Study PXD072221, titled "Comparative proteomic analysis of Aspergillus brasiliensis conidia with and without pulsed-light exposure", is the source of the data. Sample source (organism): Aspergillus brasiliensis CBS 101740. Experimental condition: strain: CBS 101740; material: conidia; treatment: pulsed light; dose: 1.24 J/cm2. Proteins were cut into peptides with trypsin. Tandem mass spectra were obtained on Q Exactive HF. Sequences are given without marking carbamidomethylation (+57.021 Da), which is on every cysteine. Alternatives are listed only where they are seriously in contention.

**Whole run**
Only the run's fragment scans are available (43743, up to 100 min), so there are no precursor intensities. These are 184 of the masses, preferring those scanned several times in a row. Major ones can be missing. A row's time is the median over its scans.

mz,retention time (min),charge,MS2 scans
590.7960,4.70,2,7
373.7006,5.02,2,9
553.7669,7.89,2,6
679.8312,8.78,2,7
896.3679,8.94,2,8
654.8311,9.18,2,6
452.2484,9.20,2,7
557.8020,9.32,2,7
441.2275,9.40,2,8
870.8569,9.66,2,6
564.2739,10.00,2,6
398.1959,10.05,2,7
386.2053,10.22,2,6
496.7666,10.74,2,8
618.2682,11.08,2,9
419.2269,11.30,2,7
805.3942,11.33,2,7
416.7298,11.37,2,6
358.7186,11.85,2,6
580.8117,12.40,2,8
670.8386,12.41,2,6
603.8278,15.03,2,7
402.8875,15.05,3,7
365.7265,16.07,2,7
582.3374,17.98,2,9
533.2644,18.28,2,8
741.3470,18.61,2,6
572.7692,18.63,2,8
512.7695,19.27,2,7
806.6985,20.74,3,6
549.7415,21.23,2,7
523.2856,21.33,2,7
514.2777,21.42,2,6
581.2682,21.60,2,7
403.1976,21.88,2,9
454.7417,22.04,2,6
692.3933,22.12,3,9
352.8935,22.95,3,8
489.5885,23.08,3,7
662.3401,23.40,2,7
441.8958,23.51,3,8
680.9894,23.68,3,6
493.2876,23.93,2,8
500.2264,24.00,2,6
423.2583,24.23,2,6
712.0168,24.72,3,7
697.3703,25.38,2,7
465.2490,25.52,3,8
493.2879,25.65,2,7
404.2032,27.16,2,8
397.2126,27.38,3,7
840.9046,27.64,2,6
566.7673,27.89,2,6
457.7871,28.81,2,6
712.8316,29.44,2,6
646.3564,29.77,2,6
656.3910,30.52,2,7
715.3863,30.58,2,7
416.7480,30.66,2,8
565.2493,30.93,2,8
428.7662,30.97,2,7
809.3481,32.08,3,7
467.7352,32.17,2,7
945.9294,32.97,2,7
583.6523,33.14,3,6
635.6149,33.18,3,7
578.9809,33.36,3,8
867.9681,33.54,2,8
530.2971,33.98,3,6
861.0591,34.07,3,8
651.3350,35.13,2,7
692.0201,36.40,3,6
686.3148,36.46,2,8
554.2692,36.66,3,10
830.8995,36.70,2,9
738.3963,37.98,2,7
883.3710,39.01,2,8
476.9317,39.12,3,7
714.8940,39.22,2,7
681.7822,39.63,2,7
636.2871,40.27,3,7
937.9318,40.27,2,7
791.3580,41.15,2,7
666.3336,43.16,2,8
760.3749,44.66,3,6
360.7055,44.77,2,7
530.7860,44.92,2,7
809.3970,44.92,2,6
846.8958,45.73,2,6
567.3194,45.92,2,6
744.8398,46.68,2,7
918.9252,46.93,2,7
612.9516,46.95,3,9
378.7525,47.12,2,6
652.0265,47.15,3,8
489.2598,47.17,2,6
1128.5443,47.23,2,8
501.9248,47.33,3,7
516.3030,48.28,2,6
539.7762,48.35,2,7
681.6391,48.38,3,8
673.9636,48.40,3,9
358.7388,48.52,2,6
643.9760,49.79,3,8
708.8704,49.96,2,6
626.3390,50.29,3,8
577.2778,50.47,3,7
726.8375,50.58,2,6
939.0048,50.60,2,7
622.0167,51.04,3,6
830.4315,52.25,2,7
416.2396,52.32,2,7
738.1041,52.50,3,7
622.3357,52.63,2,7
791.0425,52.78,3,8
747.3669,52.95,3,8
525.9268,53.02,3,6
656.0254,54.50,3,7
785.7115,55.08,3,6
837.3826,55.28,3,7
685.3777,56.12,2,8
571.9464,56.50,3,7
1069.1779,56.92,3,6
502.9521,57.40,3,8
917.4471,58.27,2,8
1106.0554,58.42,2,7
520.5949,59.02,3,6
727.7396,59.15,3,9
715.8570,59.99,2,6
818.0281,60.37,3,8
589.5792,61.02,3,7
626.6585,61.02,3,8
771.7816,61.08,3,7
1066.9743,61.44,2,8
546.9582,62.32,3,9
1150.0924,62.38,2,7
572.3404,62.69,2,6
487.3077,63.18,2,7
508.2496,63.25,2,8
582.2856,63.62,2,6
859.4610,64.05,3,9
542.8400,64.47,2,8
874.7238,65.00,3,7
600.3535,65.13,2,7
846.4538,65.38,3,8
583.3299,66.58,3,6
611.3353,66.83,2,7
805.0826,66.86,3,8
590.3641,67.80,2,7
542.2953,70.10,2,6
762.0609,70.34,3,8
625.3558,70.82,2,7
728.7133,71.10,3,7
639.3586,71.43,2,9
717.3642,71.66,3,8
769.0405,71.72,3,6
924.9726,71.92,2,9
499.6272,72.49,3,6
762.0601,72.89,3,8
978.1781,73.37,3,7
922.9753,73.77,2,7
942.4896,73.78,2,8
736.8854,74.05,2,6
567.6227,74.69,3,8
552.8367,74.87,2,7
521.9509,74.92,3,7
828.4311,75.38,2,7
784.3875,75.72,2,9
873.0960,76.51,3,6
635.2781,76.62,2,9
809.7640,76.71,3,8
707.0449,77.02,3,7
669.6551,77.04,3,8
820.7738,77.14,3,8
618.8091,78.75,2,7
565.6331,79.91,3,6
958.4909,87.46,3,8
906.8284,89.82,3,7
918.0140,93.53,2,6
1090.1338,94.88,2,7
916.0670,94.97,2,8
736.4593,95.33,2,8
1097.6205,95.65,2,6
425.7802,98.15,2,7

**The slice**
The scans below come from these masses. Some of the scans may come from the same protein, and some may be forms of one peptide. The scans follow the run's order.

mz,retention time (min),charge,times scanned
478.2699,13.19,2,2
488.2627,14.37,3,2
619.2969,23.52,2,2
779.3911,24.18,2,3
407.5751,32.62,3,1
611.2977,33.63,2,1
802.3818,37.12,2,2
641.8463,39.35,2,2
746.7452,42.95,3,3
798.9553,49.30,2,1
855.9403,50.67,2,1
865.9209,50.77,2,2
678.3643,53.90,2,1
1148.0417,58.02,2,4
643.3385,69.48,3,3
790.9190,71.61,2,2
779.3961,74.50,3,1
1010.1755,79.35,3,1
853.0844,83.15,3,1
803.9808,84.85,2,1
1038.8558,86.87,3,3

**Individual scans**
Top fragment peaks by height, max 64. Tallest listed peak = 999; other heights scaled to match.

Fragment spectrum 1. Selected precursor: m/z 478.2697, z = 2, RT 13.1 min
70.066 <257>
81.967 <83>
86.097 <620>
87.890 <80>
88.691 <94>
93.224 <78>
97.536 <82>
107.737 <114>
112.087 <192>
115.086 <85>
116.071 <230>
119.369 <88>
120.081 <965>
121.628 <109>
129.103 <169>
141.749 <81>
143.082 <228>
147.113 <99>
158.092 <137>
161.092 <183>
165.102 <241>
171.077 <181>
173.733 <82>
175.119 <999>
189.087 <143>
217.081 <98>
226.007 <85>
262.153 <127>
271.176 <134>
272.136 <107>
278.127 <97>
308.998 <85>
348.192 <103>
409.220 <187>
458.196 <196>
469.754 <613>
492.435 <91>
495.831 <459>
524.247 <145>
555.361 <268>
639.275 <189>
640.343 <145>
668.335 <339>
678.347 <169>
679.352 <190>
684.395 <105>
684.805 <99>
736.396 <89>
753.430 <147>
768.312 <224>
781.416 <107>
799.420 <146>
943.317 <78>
Fragment matches:
* 175.119 = y1+ +R
* 555.361 = y5+
* 684.395 = y6+ +E
* 799.420 = y7+ +D
* 272.136 = b2+ +RD
* 458.196 = b4+ +EG
* 278.127 = b5++ +P
* 668.335 = b6+ +I
* 781.416 = b7+ +L
* 158.092 = y1-NH3+
* 271.176 = y2-NH3+
* 469.754 = parent-NH3++
* 70.066 = immonium P
* 86.097 = immonium L/I
* 112.087 = immonium R-NH3
Best match: RDEGPILR, 0.99
Source protein: Uncharacterized protein (ASPBRDRAFT_193969, A0A1L9UUE7)

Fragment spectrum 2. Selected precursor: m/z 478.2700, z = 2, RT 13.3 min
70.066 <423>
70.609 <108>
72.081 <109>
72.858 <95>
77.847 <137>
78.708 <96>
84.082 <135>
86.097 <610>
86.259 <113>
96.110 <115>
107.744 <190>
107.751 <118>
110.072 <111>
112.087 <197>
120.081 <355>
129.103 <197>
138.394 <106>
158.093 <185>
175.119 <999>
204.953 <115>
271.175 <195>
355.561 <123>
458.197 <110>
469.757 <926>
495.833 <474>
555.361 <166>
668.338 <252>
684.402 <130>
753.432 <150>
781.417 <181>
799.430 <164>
The same precursor as scan 1 and at about the same time. Shared peaks include scan 1's b4+, b6+, b7+, y1+, y5+, y6+ and y7+.
Fragment matches:
* 175.119 = y1+ +R
* 555.361 = y5+
* 684.402 = y6+ +E
* 799.430 = y7+ +D
* 458.197 = b4+
* 668.338 = b6+ +PI
* 781.417 = b7+ +L
* 158.093 = y1-NH3+
* 271.175 = y2-NH3+
* 469.757 = parent-NH3++
* 70.066 = immonium P
* 86.097 = immonium L/I
* 112.087 = immonium R-NH3
Best match: RDEGPILR, 0.99
Source protein: Uncharacterized protein (ASPBRDRAFT_193969, A0A1L9UUE7)

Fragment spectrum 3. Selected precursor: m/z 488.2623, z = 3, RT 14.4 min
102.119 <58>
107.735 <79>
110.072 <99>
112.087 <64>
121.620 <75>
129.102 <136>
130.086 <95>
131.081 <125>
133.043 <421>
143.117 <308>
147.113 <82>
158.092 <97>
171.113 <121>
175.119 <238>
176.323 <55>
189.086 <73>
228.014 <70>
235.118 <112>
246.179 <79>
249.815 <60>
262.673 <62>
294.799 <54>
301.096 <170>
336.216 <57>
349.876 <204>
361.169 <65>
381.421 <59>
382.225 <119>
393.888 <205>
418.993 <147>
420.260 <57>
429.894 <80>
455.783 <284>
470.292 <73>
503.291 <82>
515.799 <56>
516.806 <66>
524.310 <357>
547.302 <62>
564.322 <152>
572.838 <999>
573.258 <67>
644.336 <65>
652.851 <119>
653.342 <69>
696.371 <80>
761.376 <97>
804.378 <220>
Fragment matches:
* 175.119 = y1+ +R
* 420.260 = y7++
* 455.783 = y8++ +A
* 524.310 = y9++ +H
* 572.838 = y10++ +P
* 382.225 = y10+++
* 652.851 = y11++ +C
* 696.371 = y12++ +S
* 158.092 = y1-NH3+
* 515.799 = y9-NH3++
* 564.322 = y10-NH3++
* 644.336 = y11-NH3++
* 301.096 = b3-H2O+
* 131.081 = a2+
* 143.117 = int IG-CO
* 171.113 = int IG
* 235.118 = int PH
* 110.072 = immonium H
* 112.087 = immonium R-NH3
* 133.043 = immonium C(cam)
Best match: ASCPHAQIGPLRR, 0.99
Source protein: Uncharacterized protein (ASPBRDRAFT_193969, A0A1L9UUE7)

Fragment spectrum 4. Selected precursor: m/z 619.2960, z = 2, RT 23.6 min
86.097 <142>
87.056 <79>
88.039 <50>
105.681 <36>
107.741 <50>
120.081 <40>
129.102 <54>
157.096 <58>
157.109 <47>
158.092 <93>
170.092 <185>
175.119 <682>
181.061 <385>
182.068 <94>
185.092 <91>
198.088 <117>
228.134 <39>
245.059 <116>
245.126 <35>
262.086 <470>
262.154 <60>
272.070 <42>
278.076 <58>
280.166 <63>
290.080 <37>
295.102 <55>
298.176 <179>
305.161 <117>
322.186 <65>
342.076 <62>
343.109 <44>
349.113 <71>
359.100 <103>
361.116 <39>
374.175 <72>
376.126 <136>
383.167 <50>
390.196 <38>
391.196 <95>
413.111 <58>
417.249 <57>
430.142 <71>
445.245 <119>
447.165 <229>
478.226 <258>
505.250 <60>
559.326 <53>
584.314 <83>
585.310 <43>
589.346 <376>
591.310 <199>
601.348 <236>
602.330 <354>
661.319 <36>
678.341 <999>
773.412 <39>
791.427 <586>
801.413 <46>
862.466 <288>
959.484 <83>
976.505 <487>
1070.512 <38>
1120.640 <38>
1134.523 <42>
Fragment matches:
* 175.119 = y1+ +R
* 391.196 = y3+ +SE
* 478.226 = y4+ +S
* 591.310 = y5+ +L
* 678.341 = y6+ +S
* 791.427 = y7+ +I
* 862.466 = y8+ +A
* 976.505 = y9+ +N
* 262.086 = b2+ +NM[Oxidation]
* 376.126 = b3+ +N
* 447.165 = b4+ +A
* 157.109 = y1-H2O+
* 158.092 = y1-NH3+
* 661.319 = y6-NH3+
* 773.412 = y7-H2O+
* 959.484 = y9-NH3+
* 198.088 = b2-CH4SO+
* 245.059 = b2-NH3+
* 359.100 = b3-NH3+
* 383.167 = b4-CH4SO+
* 430.142 = b4-NH3+
* 87.056 = a1+
* 86.097 = immonium L/I
Best match: NM[Oxidation]NAISLSSER, 0.99
Source protein: Uncharacterized protein (ASPBRDRAFT_193969, A0A1L9UUE7)

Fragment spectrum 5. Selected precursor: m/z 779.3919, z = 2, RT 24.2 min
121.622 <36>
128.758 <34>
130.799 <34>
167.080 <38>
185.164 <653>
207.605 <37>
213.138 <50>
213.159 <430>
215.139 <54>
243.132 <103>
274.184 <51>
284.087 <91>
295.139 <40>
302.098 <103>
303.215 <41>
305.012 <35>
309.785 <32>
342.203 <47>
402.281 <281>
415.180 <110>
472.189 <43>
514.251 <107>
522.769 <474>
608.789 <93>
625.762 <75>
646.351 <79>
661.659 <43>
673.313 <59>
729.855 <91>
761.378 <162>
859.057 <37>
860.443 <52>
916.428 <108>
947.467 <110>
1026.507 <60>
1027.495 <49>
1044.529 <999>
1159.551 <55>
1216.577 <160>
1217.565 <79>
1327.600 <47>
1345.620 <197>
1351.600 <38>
Fragment matches:
* 303.215 = y2+ +RK
* 402.281 = y3+ +V
* 646.351 = y5+ +ED
* 761.378 = y6+ +D
* 860.443 = y7+ +V
* 947.467 = y8+ +S
* 1044.529 = y9+ +P
* 522.769 = y9++
* 1159.551 = y10+ +D
* 1216.577 = y11+ +G
* 608.789 = y11++
* 1345.620 = y12+ +E
* 673.313 = y12++
* 729.855 = y13++ +L
* 213.159 = b2+ +VL
* 342.203 = b3+ +E
* 514.251 = b5+ +GD
* 1027.495 = y9-NH3+
* 1327.600 = y12-H2O+
* 185.164 = a2+
* 215.139 = int LE-CO
* 243.132 = int LE
* 284.087 = int EGD-H2O
* 302.098 = int EGD
* 415.180 = int LEGD
Best match: VLEGDPSVDEDVRK, 0.99
Source protein: Uncharacterized protein (ASPBRDRAFT_193969, A0A1L9UUE7)

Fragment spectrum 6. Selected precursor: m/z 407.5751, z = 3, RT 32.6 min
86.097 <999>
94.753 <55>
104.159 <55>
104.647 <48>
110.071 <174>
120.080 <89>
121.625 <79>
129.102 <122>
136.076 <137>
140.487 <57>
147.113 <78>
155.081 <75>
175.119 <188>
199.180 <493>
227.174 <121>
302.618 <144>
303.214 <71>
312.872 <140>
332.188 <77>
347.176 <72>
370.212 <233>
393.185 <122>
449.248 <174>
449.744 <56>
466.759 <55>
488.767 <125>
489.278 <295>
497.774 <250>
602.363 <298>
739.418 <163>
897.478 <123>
Fragment matches:
* 175.119 = y1+ +R
* 489.278 = y4+ +NLS
* 602.363 = y5+ +L
* 739.418 = y6+ +H
* 370.212 = y6++
* 897.478 = y8+ +GT
* 449.248 = y8++
* 497.774 = y9++ +P
* 332.188 = y9+++
* 227.174 = b2+ +IL
* 488.767 = y9-H2O++
* 199.180 = a2+
* 155.081 = int PG
* 393.185 = int PGTH
* 86.097 = immonium L/I
* 110.071 = immonium H
Best match: ILPGTHLNLSR, 0.99
Source protein: Uncharacterized protein (ASPBRDRAFT_193969, A0A1L9UUE7)

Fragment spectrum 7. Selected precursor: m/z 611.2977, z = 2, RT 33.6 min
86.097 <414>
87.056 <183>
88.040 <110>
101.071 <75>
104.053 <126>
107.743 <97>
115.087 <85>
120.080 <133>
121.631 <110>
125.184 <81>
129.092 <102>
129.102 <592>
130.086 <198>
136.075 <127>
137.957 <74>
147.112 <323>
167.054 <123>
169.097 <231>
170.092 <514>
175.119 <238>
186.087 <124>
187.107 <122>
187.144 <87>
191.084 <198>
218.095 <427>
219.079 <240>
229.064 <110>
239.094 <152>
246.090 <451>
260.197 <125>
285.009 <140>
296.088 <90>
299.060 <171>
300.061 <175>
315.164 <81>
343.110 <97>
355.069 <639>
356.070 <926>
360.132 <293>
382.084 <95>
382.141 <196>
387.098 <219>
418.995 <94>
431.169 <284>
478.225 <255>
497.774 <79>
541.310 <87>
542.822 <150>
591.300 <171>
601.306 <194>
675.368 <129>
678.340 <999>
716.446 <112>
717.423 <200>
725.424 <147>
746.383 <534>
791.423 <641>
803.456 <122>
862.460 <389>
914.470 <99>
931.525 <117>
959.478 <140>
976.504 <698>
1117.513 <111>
Against scan 4, the neutral mass is about 16.00 Da lighter. Recurring here: scan 4's y1+, y4+, y6+, y7+, y8+ and y9+. Moved by the same mass: scan 4's b2+ to 246.090, b3+ to 360.132, b4+ to 431.169.
Fragment matches:
* 175.119 = y1+ +R
* 478.225 = y4+ +SSE
* 678.340 = y6+ +SL
* 791.423 = y7+ +I
* 862.460 = y8+ +A
* 976.504 = y9+ +N
* 246.090 = b2+ +NM
* 360.132 = b3+ +N
* 431.169 = b4+ +A
* 959.478 = y9-NH3+
* 229.064 = b2-NH3+
* 343.110 = b3-NH3+
* 87.056 = a1+
* 218.095 = a2+
* 86.097 = immonium L/I
* 104.053 = immonium M
Best match: NMNAISLSSER, 0.99
Source protein: Uncharacterized protein (ASPBRDRAFT_193969, A0A1L9UUE7)

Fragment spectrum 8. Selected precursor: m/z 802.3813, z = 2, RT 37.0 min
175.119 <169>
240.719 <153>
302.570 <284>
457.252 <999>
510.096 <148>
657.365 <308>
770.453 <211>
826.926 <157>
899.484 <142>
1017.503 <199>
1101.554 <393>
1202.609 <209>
Fragment matches:
* 175.119 = y1+ +R
* 457.252 = y4+ +PNA
* 657.365 = y6+ +SI
* 770.453 = y7+ +I
* 1101.554 = y10+ +SDE
* 1202.609 = y11+ +T
Best match: GENTTSDEISIPNAR, 0.99
Source protein: Uncharacterized protein (ASPBRDRAFT_193969, A0A1L9UUE7)

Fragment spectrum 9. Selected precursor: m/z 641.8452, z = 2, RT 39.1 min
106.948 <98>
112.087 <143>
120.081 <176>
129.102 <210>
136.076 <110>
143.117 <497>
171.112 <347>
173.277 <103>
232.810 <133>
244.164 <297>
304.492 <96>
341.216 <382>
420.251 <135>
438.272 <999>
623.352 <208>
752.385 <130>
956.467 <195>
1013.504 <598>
Fragment matches:
* 244.164 = y2+ +PK
* 341.216 = y3+ +P
* 438.272 = y4+ +P
* 623.352 = y6+ +NA
* 752.385 = y7+ +E
* 956.467 = y9+ +GF
* 1013.504 = y10+ +G
* 171.112 = b2+ +GL
* 129.102 = y1-H2O+
* 143.117 = a2+
* 120.081 = immonium F
Best match: GLVGGFENAPPPK, 0.99
Source protein: Uncharacterized protein (ASPBRDRAFT_193969, A0A1L9UUE7)

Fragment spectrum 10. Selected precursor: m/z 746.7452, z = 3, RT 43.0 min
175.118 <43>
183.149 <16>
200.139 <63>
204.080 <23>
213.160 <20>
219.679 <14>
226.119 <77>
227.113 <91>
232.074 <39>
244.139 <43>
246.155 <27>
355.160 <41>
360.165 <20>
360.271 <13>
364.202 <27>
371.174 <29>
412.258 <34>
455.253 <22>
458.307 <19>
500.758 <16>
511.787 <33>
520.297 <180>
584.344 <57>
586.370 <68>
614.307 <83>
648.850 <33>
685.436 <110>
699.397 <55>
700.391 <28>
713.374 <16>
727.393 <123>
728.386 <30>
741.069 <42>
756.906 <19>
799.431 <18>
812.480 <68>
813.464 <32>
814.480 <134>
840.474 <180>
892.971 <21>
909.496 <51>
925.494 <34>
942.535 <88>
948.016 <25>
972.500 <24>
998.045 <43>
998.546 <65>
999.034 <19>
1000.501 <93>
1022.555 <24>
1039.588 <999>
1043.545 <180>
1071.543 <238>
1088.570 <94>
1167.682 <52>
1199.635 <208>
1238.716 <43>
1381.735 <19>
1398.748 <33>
Fragment matches:
* 175.118 = y1+ +R
* 246.155 = y2+ +A
* 458.307 = y4+ +IV
* 586.370 = y5+ +Q
* 685.436 = y6+ +V
* 814.480 = y7+ +E
* 942.535 = y8+ +Q
* 1039.588 = y9+ +P
* 520.297 = y9++
* 1167.682 = y10+ +K
* 584.344 = y10++
* 1238.716 = y11+ +A
* 1398.748 = y12+ +C
* 892.971 = y15++ +CII
* 998.045 = y17++ +PL
* 244.139 = b2+ +SR
* 614.307 = b5+ +PLC
* 727.393 = b6+ +I
* 364.202 = b6++
* 840.474 = b7+ +I
* 1000.501 = b8+ +C
* 500.758 = b8++
* 1071.543 = b9+ +A
* 1199.635 = b10+ +K
* 648.850 = b11++ +P
* 1022.555 = y9-NH3+
* 511.787 = y9-NH3++
* 1381.735 = y12-NH3+
* 227.113 = b2-NH3+
* 699.397 = a6+
* 812.480 = a7+
* 1043.545 = a9+
* 741.069 = parent-NH3+++
* 200.139 = int AK
* 204.080 = int CA-CO
* 213.160 = int IV
* 226.119 = int PQ
* 232.074 = int CA
* 355.160 = int PQE
* 371.174 = int PLC
* 412.258 = int QIVA
* 998.546 = y17++ 13C
Best match: SRPLCIICAKPQEVQIVAR, 0.99
Source protein: Nucleoside phosphorylase domain-containing protein (ASPBRDRAFT_656341, A0A1L9V2I8)

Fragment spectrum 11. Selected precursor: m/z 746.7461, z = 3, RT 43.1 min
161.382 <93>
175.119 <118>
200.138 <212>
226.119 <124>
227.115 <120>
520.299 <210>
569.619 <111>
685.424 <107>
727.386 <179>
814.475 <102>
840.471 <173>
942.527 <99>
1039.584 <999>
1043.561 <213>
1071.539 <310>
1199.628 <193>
The same precursor as scan 10 and at about the same time. Recurring here: scan 10's b9+, b10+, y1+, y6+, y7+, y8+, y9+ and y9++.
Fragment matches:
* 175.119 = y1+ +R
* 685.424 = y6+
* 814.475 = y7+ +E
* 942.527 = y8+ +Q
* 1039.584 = y9+ +P
* 520.299 = y9++
* 727.386 = b6+
* 840.471 = b7+ +I
* 1071.539 = b9+ +CA
* 1199.628 = b10+ +K
* 227.115 = b2-NH3+
* 200.138 = int AK
* 226.119 = int PQ
Best match: SRPLCIICAKPQEVQIVAR, 0.90
Source protein: Nucleoside phosphorylase domain-containing protein (ASPBRDRAFT_656341, A0A1L9V2I8)

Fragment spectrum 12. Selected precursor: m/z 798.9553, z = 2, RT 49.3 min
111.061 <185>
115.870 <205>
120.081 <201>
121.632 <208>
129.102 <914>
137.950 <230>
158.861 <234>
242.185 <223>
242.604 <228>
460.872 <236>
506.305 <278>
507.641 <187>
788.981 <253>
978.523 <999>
Fragment matches:
* 978.523 = y9+
* 242.185 = b2+ +LK
* 506.305 = b4+ +YT
* 129.102 = y1-H2O+
Best match: LKYTIPSVIYQSGK, 0.60
Source protein: Uncharacterized protein (ASPBRDRAFT_193969, A0A1L9UUE7), if the peptide is right

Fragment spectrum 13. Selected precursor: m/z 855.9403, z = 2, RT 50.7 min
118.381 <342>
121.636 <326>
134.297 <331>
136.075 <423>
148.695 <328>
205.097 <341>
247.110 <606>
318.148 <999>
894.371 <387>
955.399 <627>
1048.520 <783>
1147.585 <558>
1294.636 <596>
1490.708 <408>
Fragment matches:
* 1048.520 = y12+
* 1147.585 = y13+ +V
* 247.110 = b2+ +M[Oxidation]V
* 318.148 = b3+ +A
Best match: M[Oxidation]VAVFVGGTSGIGEATAK, 0.60
Source protein: Short-chain dehydrogenases/reductase (ASPBRDRAFT_197581, A0A1L9UDW8), if the peptide is right

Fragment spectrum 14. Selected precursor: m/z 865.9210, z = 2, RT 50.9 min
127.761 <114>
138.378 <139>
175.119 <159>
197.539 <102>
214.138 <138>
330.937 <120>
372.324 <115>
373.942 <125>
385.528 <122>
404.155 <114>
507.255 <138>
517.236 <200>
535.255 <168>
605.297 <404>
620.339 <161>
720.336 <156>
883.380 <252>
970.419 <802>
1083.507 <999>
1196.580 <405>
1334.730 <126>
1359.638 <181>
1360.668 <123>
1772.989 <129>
Fragment matches:
* 175.119 = y1+ +R
* 605.297 = y6+
* 720.336 = y7+ +D
* 883.380 = y8+ +Y
* 970.419 = y9+ +S
* 1083.507 = y10+ +L
* 1196.580 = y11+ +I
* 1359.638 = y12+ +Y
* 535.255 = b6+
* 517.236 = b6-H2O+
* 507.255 = a6+
Best match: IGGGSYILSYDGSNATR, 0.99
Source protein: Short-chain dehydrogenases/reductase (ASPBRDRAFT_197581, A0A1L9UDW8)

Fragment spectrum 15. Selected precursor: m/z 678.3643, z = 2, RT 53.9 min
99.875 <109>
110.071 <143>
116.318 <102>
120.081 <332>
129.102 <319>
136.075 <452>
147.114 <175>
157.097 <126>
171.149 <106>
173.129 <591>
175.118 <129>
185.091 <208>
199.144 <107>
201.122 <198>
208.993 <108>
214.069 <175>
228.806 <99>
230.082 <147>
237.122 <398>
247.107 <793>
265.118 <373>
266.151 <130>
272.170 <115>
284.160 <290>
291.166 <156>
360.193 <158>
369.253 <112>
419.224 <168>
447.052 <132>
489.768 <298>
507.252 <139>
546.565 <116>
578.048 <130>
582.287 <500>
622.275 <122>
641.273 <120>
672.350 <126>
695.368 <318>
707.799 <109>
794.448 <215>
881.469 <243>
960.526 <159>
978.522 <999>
Fragment matches:
* 147.114 = y1+ +K
* 291.166 = y3+ +SG
* 419.224 = y4+ +Q
* 582.287 = y5+ +Y
* 695.368 = y6+ +I
* 794.448 = y7+ +V
* 881.469 = y8+ +S
* 978.522 = y9+ +P
* 489.768 = y9++
* 265.118 = b2+ +YT
* 129.102 = y1-H2O+
* 960.526 = y9-H2O+
* 247.107 = b2-H2O+
* 360.193 = b3-H2O+
* 237.122 = a2+
* 157.097 = int PS-CO
* 185.091 = int PS
* 266.151 = int PSV-H2O
* 284.160 = int PSV
* 136.075 = immonium Y
Best match: YTIPSVIYQSGK, 0.99
Source protein: Uncharacterized protein (ASPBRDRAFT_193969, A0A1L9UUE7)

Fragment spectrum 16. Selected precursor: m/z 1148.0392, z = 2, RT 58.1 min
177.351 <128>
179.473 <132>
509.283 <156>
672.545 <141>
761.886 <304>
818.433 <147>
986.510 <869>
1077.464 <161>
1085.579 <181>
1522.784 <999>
Fragment matches:
* 818.433 = y8+
* 986.510 = y10+ +PA
* 1085.579 = y11+ +V
* 1522.784 = y15+
* 761.886 = y15++
Best match: WGEGVDEPPENVPAGGEELVSK, 0.60
Source protein: Uncharacterized protein (ASPBRDRAFT_193969, A0A1L9UUE7), if the peptide is right

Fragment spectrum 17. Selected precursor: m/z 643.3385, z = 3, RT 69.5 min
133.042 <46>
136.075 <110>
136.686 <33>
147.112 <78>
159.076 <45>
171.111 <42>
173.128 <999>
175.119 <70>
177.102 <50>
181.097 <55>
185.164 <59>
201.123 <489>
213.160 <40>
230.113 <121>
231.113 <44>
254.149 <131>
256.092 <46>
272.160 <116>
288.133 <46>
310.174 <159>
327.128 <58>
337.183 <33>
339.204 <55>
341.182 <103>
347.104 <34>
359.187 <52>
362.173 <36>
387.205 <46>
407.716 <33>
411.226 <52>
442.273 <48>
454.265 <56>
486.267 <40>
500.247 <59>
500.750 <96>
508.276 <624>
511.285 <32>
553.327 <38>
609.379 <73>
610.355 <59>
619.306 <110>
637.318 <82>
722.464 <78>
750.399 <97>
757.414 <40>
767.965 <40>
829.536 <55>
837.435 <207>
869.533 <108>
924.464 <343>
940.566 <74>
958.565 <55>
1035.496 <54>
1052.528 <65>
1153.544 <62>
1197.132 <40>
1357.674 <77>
Fragment matches:
* 147.112 = y1+ +K
* 310.174 = y2+ +Y
* 411.226 = y3+ +T
* 508.276 = y4+ +P
* 637.318 = y5+ +E
* 750.399 = y6+ +L
* 837.435 = y7+ +S
* 924.464 = y8+ +S
* 1052.528 = y9+ +Q
* 1357.674 = y12+ +GFT
* 619.306 = y5-H2O+
* 1035.496 = y9-NH3+
* 553.327 = b5-H2O+
* 757.414 = b7-H2O+
* 362.173 = int PTY
* 133.042 = immonium C(cam)
* 136.075 = immonium Y
Best match: VVCIVGFTQSSLEPTYK, 0.90
Source protein: Nucleoside phosphorylase domain-containing protein (ASPBRDRAFT_656341, A0A1L9V2I8)

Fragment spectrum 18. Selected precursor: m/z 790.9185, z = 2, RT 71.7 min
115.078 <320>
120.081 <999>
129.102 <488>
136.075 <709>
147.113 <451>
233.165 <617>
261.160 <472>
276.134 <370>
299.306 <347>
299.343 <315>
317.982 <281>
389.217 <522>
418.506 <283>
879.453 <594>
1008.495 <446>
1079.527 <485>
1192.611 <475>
Fragment matches:
* 147.113 = y1+ +K
* 879.453 = y8+
* 1008.495 = y9+ +E
* 1079.527 = y10+ +A
* 1192.611 = y11+ +L
* 261.160 = b2+ +LF
* 389.217 = b3+ +Q
* 129.102 = y1-H2O+
* 233.165 = a2+
* 276.134 = int FQ
* 120.081 = immonium F
Best match: LFQLAEASFEQVAK, 0.90
Source protein: Uncharacterized protein (ASPBRDRAFT_193969, A0A1L9UUE7)

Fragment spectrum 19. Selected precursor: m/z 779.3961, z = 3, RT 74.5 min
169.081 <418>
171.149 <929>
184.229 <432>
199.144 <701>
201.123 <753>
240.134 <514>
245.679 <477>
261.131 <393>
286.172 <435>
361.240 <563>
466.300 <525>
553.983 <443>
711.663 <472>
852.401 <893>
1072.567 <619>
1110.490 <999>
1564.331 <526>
Fragment matches:
* 361.240 = y3+ +LTK
* 852.401 = y7+
* 1110.490 = y9+ +EE
* 199.144 = b2+ +VV
* 286.172 = b3+ +S
* 171.149 = a2+
* 201.123 = int SI
Best match: VVSILAGGQEGTIEEDNFDLTK at M+1, 0.60
Source protein: Short-chain dehydrogenases/reductase (ASPBRDRAFT_197581, A0A1L9UDW8), if the peptide is right

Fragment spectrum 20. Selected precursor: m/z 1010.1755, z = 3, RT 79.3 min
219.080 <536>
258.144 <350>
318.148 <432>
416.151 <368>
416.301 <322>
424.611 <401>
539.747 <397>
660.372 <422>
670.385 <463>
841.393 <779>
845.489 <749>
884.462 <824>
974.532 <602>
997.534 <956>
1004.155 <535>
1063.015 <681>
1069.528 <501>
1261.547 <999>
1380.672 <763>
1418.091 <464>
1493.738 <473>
Fragment matches:
* 660.372 = y5+
* 845.489 = y7+ +GK
* 974.532 = y8+ +E
* 1380.672 = y11+ +NYE
* 1493.738 = y12+ +I
* 670.385 = b6+
* 884.462 = b8+ +DV
* 258.144 = y2-H2O+
* 1004.155 = parent-NH3+++
* 219.080 = int M[Oxidation]A
Best match: EGIKLEDVIFGDM[Oxidation]AINYEEGKWVVEK at M+1, 0.90
Source protein: Nucleoside phosphorylase domain-containing protein (ASPBRDRAFT_656341, A0A1L9V2I8)

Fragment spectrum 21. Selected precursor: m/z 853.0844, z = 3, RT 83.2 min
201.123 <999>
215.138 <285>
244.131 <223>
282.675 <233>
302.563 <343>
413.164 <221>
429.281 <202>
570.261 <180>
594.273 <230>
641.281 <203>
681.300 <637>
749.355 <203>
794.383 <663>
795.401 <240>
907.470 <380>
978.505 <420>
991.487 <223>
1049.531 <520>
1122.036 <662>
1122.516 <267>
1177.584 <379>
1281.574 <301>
Fragment matches: no assignments
Best match: no reliable match

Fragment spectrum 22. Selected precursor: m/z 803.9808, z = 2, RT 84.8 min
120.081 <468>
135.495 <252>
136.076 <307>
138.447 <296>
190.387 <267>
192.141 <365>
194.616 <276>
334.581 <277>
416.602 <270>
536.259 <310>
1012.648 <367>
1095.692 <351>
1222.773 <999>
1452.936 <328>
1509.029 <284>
Fragment matches:
* 1012.648 = y9+
* 1222.773 = y11+ +PI
Best match: APSEPINLLALSLLR, 0.60
Source protein: Uncharacterized protein (ASPBRDRAFT_46840, A0A1L9UAC7), if the peptide is right

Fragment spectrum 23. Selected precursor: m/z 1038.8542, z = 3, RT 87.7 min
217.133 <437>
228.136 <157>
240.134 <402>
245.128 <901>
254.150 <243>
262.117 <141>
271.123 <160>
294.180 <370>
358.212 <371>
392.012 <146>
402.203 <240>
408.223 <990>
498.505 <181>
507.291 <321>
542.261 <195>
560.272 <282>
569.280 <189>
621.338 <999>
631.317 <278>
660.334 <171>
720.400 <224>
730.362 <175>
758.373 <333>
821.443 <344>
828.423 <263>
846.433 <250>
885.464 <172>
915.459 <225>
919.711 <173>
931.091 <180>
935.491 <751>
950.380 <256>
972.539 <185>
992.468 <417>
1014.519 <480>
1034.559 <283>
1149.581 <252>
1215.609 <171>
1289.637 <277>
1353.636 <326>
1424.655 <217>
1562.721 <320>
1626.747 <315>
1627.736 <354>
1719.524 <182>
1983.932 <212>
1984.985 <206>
Fragment matches:
* 294.180 = y2+ +FK
* 408.223 = y3+ +N
* 507.291 = y4+ +V
* 254.150 = y4++
* 621.338 = y5+ +N
* 720.400 = y6+ +V
* 821.443 = y7+ +T
* 935.491 = y8+ +N
* 1034.559 = y9+ +V
* 1149.581 = y10+ +D
* 1353.636 = y12+ +GM[Oxidation]
* 1424.655 = y13+ +A
* 1626.747 = y15+ +SD
* 1983.932 = y18+ +PFI
* 992.468 = y18++
* 846.433 = b8+
* 1289.637 = y12-CH4SO+
* 758.373 = b7-NH3+
* 828.423 = b8-H2O+
* 915.459 = b9-H2O+
* 1014.519 = b10-H2O+
* 217.133 = int PF-CO
* 228.136 = int NL
* 245.128 = int PF
* 262.117 = int FN
* 358.212 = int PFI
* 560.272 = int PFISD
* 1627.736 = y15+ 13C
Best match: ATVEFNLASVVPFISDAGM[Oxidation]DVNTVNVNFK, 0.99
Source protein: Uncharacterized protein (ASPBRDRAFT_193969, A0A1L9UUE7)

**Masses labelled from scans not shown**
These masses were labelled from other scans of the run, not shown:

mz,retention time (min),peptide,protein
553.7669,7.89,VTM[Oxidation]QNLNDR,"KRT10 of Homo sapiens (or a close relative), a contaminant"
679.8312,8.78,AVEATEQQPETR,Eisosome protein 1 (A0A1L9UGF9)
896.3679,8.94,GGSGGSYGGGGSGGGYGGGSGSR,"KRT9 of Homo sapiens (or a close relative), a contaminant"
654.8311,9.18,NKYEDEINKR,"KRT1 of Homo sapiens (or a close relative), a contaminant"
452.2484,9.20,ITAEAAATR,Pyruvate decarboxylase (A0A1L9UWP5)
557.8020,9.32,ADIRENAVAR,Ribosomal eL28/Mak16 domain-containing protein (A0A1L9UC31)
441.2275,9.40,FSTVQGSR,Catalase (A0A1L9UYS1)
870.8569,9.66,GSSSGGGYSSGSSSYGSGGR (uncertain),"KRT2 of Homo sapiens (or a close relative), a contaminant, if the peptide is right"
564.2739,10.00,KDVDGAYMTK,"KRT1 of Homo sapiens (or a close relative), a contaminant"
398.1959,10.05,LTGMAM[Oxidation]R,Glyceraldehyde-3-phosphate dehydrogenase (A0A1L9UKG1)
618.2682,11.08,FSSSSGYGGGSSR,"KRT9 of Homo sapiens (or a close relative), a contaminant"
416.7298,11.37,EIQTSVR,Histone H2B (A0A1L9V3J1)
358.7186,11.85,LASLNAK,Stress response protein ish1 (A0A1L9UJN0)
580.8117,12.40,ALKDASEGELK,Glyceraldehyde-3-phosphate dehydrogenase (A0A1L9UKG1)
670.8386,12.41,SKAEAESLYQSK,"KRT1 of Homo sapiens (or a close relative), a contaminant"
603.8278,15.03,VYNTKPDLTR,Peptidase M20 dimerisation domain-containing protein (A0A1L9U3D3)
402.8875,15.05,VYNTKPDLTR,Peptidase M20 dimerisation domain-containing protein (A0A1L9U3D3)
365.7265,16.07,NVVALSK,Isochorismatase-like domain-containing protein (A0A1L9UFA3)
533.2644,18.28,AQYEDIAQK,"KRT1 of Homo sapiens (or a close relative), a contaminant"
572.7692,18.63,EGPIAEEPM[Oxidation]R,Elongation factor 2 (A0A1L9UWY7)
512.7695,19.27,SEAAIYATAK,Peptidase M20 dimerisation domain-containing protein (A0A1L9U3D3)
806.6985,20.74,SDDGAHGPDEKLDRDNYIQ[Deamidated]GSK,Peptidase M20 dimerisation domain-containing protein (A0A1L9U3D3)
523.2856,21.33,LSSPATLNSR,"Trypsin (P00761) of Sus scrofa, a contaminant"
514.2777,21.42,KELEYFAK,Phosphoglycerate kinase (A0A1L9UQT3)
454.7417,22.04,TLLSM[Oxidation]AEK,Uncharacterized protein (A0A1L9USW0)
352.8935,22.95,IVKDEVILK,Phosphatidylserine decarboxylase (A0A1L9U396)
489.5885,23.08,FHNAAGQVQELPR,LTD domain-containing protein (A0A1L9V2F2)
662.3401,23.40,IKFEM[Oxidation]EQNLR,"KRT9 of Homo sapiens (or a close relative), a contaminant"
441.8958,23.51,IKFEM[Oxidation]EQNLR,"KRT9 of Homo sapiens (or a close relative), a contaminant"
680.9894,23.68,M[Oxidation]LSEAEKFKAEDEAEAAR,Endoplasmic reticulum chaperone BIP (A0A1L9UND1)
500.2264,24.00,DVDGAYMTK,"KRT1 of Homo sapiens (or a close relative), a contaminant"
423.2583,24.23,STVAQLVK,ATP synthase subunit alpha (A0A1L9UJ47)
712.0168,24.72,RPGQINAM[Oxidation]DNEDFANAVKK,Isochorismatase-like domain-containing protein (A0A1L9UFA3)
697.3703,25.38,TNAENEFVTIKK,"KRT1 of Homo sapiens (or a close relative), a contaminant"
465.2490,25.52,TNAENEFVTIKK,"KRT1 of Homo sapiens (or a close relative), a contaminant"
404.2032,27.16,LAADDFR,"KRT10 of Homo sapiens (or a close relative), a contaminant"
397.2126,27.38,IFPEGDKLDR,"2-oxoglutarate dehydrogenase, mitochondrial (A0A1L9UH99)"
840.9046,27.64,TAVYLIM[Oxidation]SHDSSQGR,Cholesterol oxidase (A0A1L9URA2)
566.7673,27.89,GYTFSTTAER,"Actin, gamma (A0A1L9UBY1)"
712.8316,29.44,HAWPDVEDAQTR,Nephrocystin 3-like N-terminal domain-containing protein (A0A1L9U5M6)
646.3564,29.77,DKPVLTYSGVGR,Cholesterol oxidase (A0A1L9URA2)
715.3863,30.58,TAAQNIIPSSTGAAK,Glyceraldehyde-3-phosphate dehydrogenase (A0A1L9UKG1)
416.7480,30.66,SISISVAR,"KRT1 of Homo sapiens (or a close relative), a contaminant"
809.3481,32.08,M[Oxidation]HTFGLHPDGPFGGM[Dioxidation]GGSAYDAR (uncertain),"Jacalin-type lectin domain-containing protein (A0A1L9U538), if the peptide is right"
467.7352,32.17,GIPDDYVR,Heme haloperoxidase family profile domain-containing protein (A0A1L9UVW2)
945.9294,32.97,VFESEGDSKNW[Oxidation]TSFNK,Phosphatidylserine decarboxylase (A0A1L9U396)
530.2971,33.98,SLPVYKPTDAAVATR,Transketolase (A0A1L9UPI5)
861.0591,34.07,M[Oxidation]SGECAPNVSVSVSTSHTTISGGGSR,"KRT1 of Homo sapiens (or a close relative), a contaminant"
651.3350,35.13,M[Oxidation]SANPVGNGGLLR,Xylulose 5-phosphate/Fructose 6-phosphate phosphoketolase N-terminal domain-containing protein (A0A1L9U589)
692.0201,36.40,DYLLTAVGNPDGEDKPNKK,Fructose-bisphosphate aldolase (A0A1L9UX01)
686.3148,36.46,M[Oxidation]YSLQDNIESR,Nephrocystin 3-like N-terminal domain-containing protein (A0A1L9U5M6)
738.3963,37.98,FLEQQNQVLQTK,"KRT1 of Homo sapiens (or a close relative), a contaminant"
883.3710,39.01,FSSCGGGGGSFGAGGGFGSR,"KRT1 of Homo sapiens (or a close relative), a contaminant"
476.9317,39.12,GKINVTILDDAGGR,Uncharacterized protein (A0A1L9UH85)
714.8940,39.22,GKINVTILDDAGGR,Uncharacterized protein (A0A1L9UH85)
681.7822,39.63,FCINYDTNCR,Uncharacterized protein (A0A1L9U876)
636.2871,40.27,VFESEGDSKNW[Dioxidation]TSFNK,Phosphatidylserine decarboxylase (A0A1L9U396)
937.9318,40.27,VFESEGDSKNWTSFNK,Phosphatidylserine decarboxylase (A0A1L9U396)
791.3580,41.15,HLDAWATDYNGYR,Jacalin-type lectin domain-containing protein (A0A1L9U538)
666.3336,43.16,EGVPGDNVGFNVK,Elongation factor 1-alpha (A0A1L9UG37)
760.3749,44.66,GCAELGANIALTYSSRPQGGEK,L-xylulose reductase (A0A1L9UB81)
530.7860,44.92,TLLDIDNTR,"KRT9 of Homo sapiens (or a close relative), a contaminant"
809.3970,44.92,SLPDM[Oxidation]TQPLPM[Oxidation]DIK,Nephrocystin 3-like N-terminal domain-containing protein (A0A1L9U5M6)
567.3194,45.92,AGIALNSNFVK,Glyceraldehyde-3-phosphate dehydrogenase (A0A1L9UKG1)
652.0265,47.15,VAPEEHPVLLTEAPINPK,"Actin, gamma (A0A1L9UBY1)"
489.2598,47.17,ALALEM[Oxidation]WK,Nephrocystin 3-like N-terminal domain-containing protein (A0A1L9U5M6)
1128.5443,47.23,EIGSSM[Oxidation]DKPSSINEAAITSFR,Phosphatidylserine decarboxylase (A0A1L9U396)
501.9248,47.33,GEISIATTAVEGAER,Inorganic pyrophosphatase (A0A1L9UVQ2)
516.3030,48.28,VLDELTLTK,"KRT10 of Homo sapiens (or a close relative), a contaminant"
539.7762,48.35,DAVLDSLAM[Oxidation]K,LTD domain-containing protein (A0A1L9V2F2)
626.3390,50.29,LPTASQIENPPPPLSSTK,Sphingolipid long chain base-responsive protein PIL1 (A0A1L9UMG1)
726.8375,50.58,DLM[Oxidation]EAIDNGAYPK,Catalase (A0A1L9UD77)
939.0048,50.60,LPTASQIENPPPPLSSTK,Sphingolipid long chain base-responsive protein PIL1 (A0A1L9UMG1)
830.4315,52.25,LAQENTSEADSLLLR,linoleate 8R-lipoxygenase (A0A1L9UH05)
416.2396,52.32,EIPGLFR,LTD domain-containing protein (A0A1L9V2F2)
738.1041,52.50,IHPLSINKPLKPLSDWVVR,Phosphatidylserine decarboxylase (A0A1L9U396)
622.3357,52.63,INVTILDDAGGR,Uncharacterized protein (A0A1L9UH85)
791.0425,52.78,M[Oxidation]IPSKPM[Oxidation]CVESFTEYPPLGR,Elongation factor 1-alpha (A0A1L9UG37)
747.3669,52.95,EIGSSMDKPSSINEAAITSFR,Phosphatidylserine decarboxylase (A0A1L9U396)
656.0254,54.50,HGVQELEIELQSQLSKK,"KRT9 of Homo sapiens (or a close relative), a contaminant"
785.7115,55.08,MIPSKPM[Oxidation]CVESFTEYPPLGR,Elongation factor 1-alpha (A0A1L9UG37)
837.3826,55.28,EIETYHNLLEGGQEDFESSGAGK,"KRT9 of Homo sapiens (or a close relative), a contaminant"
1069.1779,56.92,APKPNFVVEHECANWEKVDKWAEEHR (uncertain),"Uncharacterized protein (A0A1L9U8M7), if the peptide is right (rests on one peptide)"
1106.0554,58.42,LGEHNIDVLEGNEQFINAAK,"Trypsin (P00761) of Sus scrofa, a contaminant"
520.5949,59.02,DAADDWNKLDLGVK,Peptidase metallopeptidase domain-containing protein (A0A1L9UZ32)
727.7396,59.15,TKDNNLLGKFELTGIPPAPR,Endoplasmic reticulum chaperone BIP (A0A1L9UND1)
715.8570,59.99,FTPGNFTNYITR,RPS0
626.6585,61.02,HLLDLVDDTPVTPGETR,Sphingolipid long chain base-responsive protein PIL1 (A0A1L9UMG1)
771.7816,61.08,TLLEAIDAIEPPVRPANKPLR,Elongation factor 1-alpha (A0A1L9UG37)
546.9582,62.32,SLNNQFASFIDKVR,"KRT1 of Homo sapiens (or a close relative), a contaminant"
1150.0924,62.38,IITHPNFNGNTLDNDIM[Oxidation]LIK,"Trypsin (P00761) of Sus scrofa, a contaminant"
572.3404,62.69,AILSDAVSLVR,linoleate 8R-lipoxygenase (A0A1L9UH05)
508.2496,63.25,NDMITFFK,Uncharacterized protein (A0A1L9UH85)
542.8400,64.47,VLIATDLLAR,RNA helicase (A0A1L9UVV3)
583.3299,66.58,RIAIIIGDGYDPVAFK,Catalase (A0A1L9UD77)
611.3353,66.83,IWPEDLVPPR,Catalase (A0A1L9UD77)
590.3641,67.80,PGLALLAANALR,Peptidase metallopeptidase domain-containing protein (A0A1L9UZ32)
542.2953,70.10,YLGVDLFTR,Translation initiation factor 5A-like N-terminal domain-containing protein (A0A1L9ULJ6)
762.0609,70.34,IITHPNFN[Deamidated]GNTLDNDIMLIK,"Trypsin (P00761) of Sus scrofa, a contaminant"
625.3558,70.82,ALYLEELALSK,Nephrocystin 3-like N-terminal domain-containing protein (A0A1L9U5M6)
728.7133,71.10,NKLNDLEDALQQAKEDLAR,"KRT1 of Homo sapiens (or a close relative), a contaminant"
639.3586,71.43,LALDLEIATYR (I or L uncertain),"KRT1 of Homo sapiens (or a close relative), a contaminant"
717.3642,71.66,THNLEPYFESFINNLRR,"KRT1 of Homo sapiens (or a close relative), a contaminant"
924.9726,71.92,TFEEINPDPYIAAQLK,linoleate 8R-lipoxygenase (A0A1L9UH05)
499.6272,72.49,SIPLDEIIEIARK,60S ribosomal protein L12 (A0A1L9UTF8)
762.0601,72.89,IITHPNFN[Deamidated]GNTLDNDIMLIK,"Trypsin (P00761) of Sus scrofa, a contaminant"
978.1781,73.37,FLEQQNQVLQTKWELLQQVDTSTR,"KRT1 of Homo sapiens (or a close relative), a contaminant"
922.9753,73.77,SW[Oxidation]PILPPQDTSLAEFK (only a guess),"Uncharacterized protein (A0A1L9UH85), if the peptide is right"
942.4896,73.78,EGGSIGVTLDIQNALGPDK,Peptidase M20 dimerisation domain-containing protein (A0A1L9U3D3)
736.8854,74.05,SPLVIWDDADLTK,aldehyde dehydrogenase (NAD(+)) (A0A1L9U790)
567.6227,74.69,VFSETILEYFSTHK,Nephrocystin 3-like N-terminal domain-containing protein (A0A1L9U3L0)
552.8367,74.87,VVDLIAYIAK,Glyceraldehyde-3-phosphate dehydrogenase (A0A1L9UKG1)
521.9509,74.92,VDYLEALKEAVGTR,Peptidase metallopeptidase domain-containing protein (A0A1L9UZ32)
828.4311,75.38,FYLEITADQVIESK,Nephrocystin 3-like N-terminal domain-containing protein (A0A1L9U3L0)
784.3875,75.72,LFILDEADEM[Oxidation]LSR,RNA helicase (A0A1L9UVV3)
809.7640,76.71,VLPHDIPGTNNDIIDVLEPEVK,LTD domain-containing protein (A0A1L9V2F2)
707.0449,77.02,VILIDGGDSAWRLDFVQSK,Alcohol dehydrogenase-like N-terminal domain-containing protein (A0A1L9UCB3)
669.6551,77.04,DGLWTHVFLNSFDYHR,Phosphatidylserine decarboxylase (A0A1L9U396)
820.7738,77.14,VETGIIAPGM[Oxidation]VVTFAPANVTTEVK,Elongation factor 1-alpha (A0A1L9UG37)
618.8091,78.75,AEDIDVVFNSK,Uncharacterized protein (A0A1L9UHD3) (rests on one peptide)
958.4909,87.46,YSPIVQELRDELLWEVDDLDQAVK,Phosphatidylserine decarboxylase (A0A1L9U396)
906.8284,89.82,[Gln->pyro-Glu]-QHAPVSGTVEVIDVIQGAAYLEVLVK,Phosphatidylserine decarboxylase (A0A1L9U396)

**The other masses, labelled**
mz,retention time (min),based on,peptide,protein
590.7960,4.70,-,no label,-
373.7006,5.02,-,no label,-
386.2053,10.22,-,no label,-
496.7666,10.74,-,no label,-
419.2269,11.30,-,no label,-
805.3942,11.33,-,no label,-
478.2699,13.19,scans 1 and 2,RDEGPILR,Uncharacterized protein (A0A1L9UUE7)
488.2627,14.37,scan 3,ASCPHAQIGPLRR,Uncharacterized protein (A0A1L9UUE7)
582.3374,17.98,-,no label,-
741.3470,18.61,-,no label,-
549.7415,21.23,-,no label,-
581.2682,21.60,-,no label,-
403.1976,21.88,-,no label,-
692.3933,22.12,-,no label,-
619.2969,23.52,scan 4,NM[Oxidation]NAISLSSER,Uncharacterized protein (A0A1L9UUE7)
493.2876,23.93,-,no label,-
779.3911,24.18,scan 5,VLEGDPSVDEDVRK,Uncharacterized protein (A0A1L9UUE7)
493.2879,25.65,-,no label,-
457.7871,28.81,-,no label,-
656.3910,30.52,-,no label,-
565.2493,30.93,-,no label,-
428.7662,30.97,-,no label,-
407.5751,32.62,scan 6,ILPGTHLNLSR,Uncharacterized protein (A0A1L9UUE7)
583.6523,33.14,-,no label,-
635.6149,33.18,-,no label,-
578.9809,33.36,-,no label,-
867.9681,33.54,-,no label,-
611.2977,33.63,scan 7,NMNAISLSSER,Uncharacterized protein (A0A1L9UUE7)
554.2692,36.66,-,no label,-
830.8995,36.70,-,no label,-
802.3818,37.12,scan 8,GENTTSDEISIPNAR,Uncharacterized protein (A0A1L9UUE7)
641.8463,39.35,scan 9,GLVGGFENAPPPK,Uncharacterized protein (A0A1L9UUE7)
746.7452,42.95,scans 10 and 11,SRPLCIICAKPQEVQIVAR,Nucleoside phosphorylase domain-containing protein (A0A1L9V2I8)
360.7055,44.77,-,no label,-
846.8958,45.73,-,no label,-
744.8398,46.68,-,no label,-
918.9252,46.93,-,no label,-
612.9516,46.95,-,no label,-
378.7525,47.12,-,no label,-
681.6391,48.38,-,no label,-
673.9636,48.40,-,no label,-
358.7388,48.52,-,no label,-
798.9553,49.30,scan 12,LKYTIPSVIYQSGK (uncertain),"Uncharacterized protein (A0A1L9UUE7), if the peptide is right"
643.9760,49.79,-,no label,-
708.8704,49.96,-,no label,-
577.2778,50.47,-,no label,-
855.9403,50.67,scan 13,M[Oxidation]VAVFVGGTSGIGEATAK (uncertain),"Short-chain dehydrogenases/reductase (A0A1L9UDW8), if the peptide is right"
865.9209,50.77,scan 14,IGGGSYILSYDGSNATR,Short-chain dehydrogenases/reductase (A0A1L9UDW8)
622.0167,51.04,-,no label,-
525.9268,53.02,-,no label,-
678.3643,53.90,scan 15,YTIPSVIYQSGK,Uncharacterized protein (A0A1L9UUE7)
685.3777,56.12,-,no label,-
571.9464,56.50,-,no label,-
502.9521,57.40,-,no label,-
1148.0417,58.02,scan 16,WGEGVDEPPENVPAGGEELVSK (uncertain),"Uncharacterized protein (A0A1L9UUE7), if the peptide is right"
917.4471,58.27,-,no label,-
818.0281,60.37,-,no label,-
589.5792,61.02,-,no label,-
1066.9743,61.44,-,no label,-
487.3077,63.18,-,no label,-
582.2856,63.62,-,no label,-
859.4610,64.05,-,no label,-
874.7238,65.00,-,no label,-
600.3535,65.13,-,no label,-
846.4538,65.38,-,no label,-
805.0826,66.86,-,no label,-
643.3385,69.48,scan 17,VVCIVGFTQSSLEPTYK,Nucleoside phosphorylase domain-containing protein (A0A1L9V2I8)
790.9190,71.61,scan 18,LFQLAEASFEQVAK,Uncharacterized protein (A0A1L9UUE7)
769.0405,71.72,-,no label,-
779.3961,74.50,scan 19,VVSILAGGQEGTIEEDNFDLTK at M+1 (uncertain),"Short-chain dehydrogenases/reductase (A0A1L9UDW8), if the peptide is right"
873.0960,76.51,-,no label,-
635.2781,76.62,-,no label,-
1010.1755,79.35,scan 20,EGIKLEDVIFGDM[Oxidation]AINYEEGKWVVEK at M+1,Nucleoside phosphorylase domain-containing protein (A0A1L9V2I8)
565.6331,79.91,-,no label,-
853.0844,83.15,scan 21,no label,-
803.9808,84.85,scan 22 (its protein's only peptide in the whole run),APSEPINLLALSLLR (uncertain),"Uncharacterized protein (A0A1L9UAC7), if the peptide is right (rests on one peptide)"
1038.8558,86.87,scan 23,ATVEFNLASVVPFISDAGM[Oxidation]DVNTVNVNFK,Uncharacterized protein (A0A1L9UUE7)
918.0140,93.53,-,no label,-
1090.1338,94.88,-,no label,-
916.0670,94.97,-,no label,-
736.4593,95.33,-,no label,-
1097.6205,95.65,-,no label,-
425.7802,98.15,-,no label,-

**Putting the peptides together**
- Scans 1, 2, 3, 4, 5, 6, 7, 8, 9, 15, 18 and 23: 10 peptides of Uncharacterized protein (ASPBRDRAFT_193969, A0A1L9UUE7). These scans cover residues 349-359, 364-374, 448-460, 572-579, 828-856, 1191-1204, 1263-1276, 1558-1570, 1573-1584 and 1592-1606 of its 1728 residues. Scans 12 and 16 may belong here too.
- Scans 10, 11, 17 and 20: 3 peptides of Nucleoside phosphorylase domain-containing protein (ASPBRDRAFT_656341, A0A1L9V2I8). These scans cover residues 13-31, 115-140 and 157-173 of its 379 residues.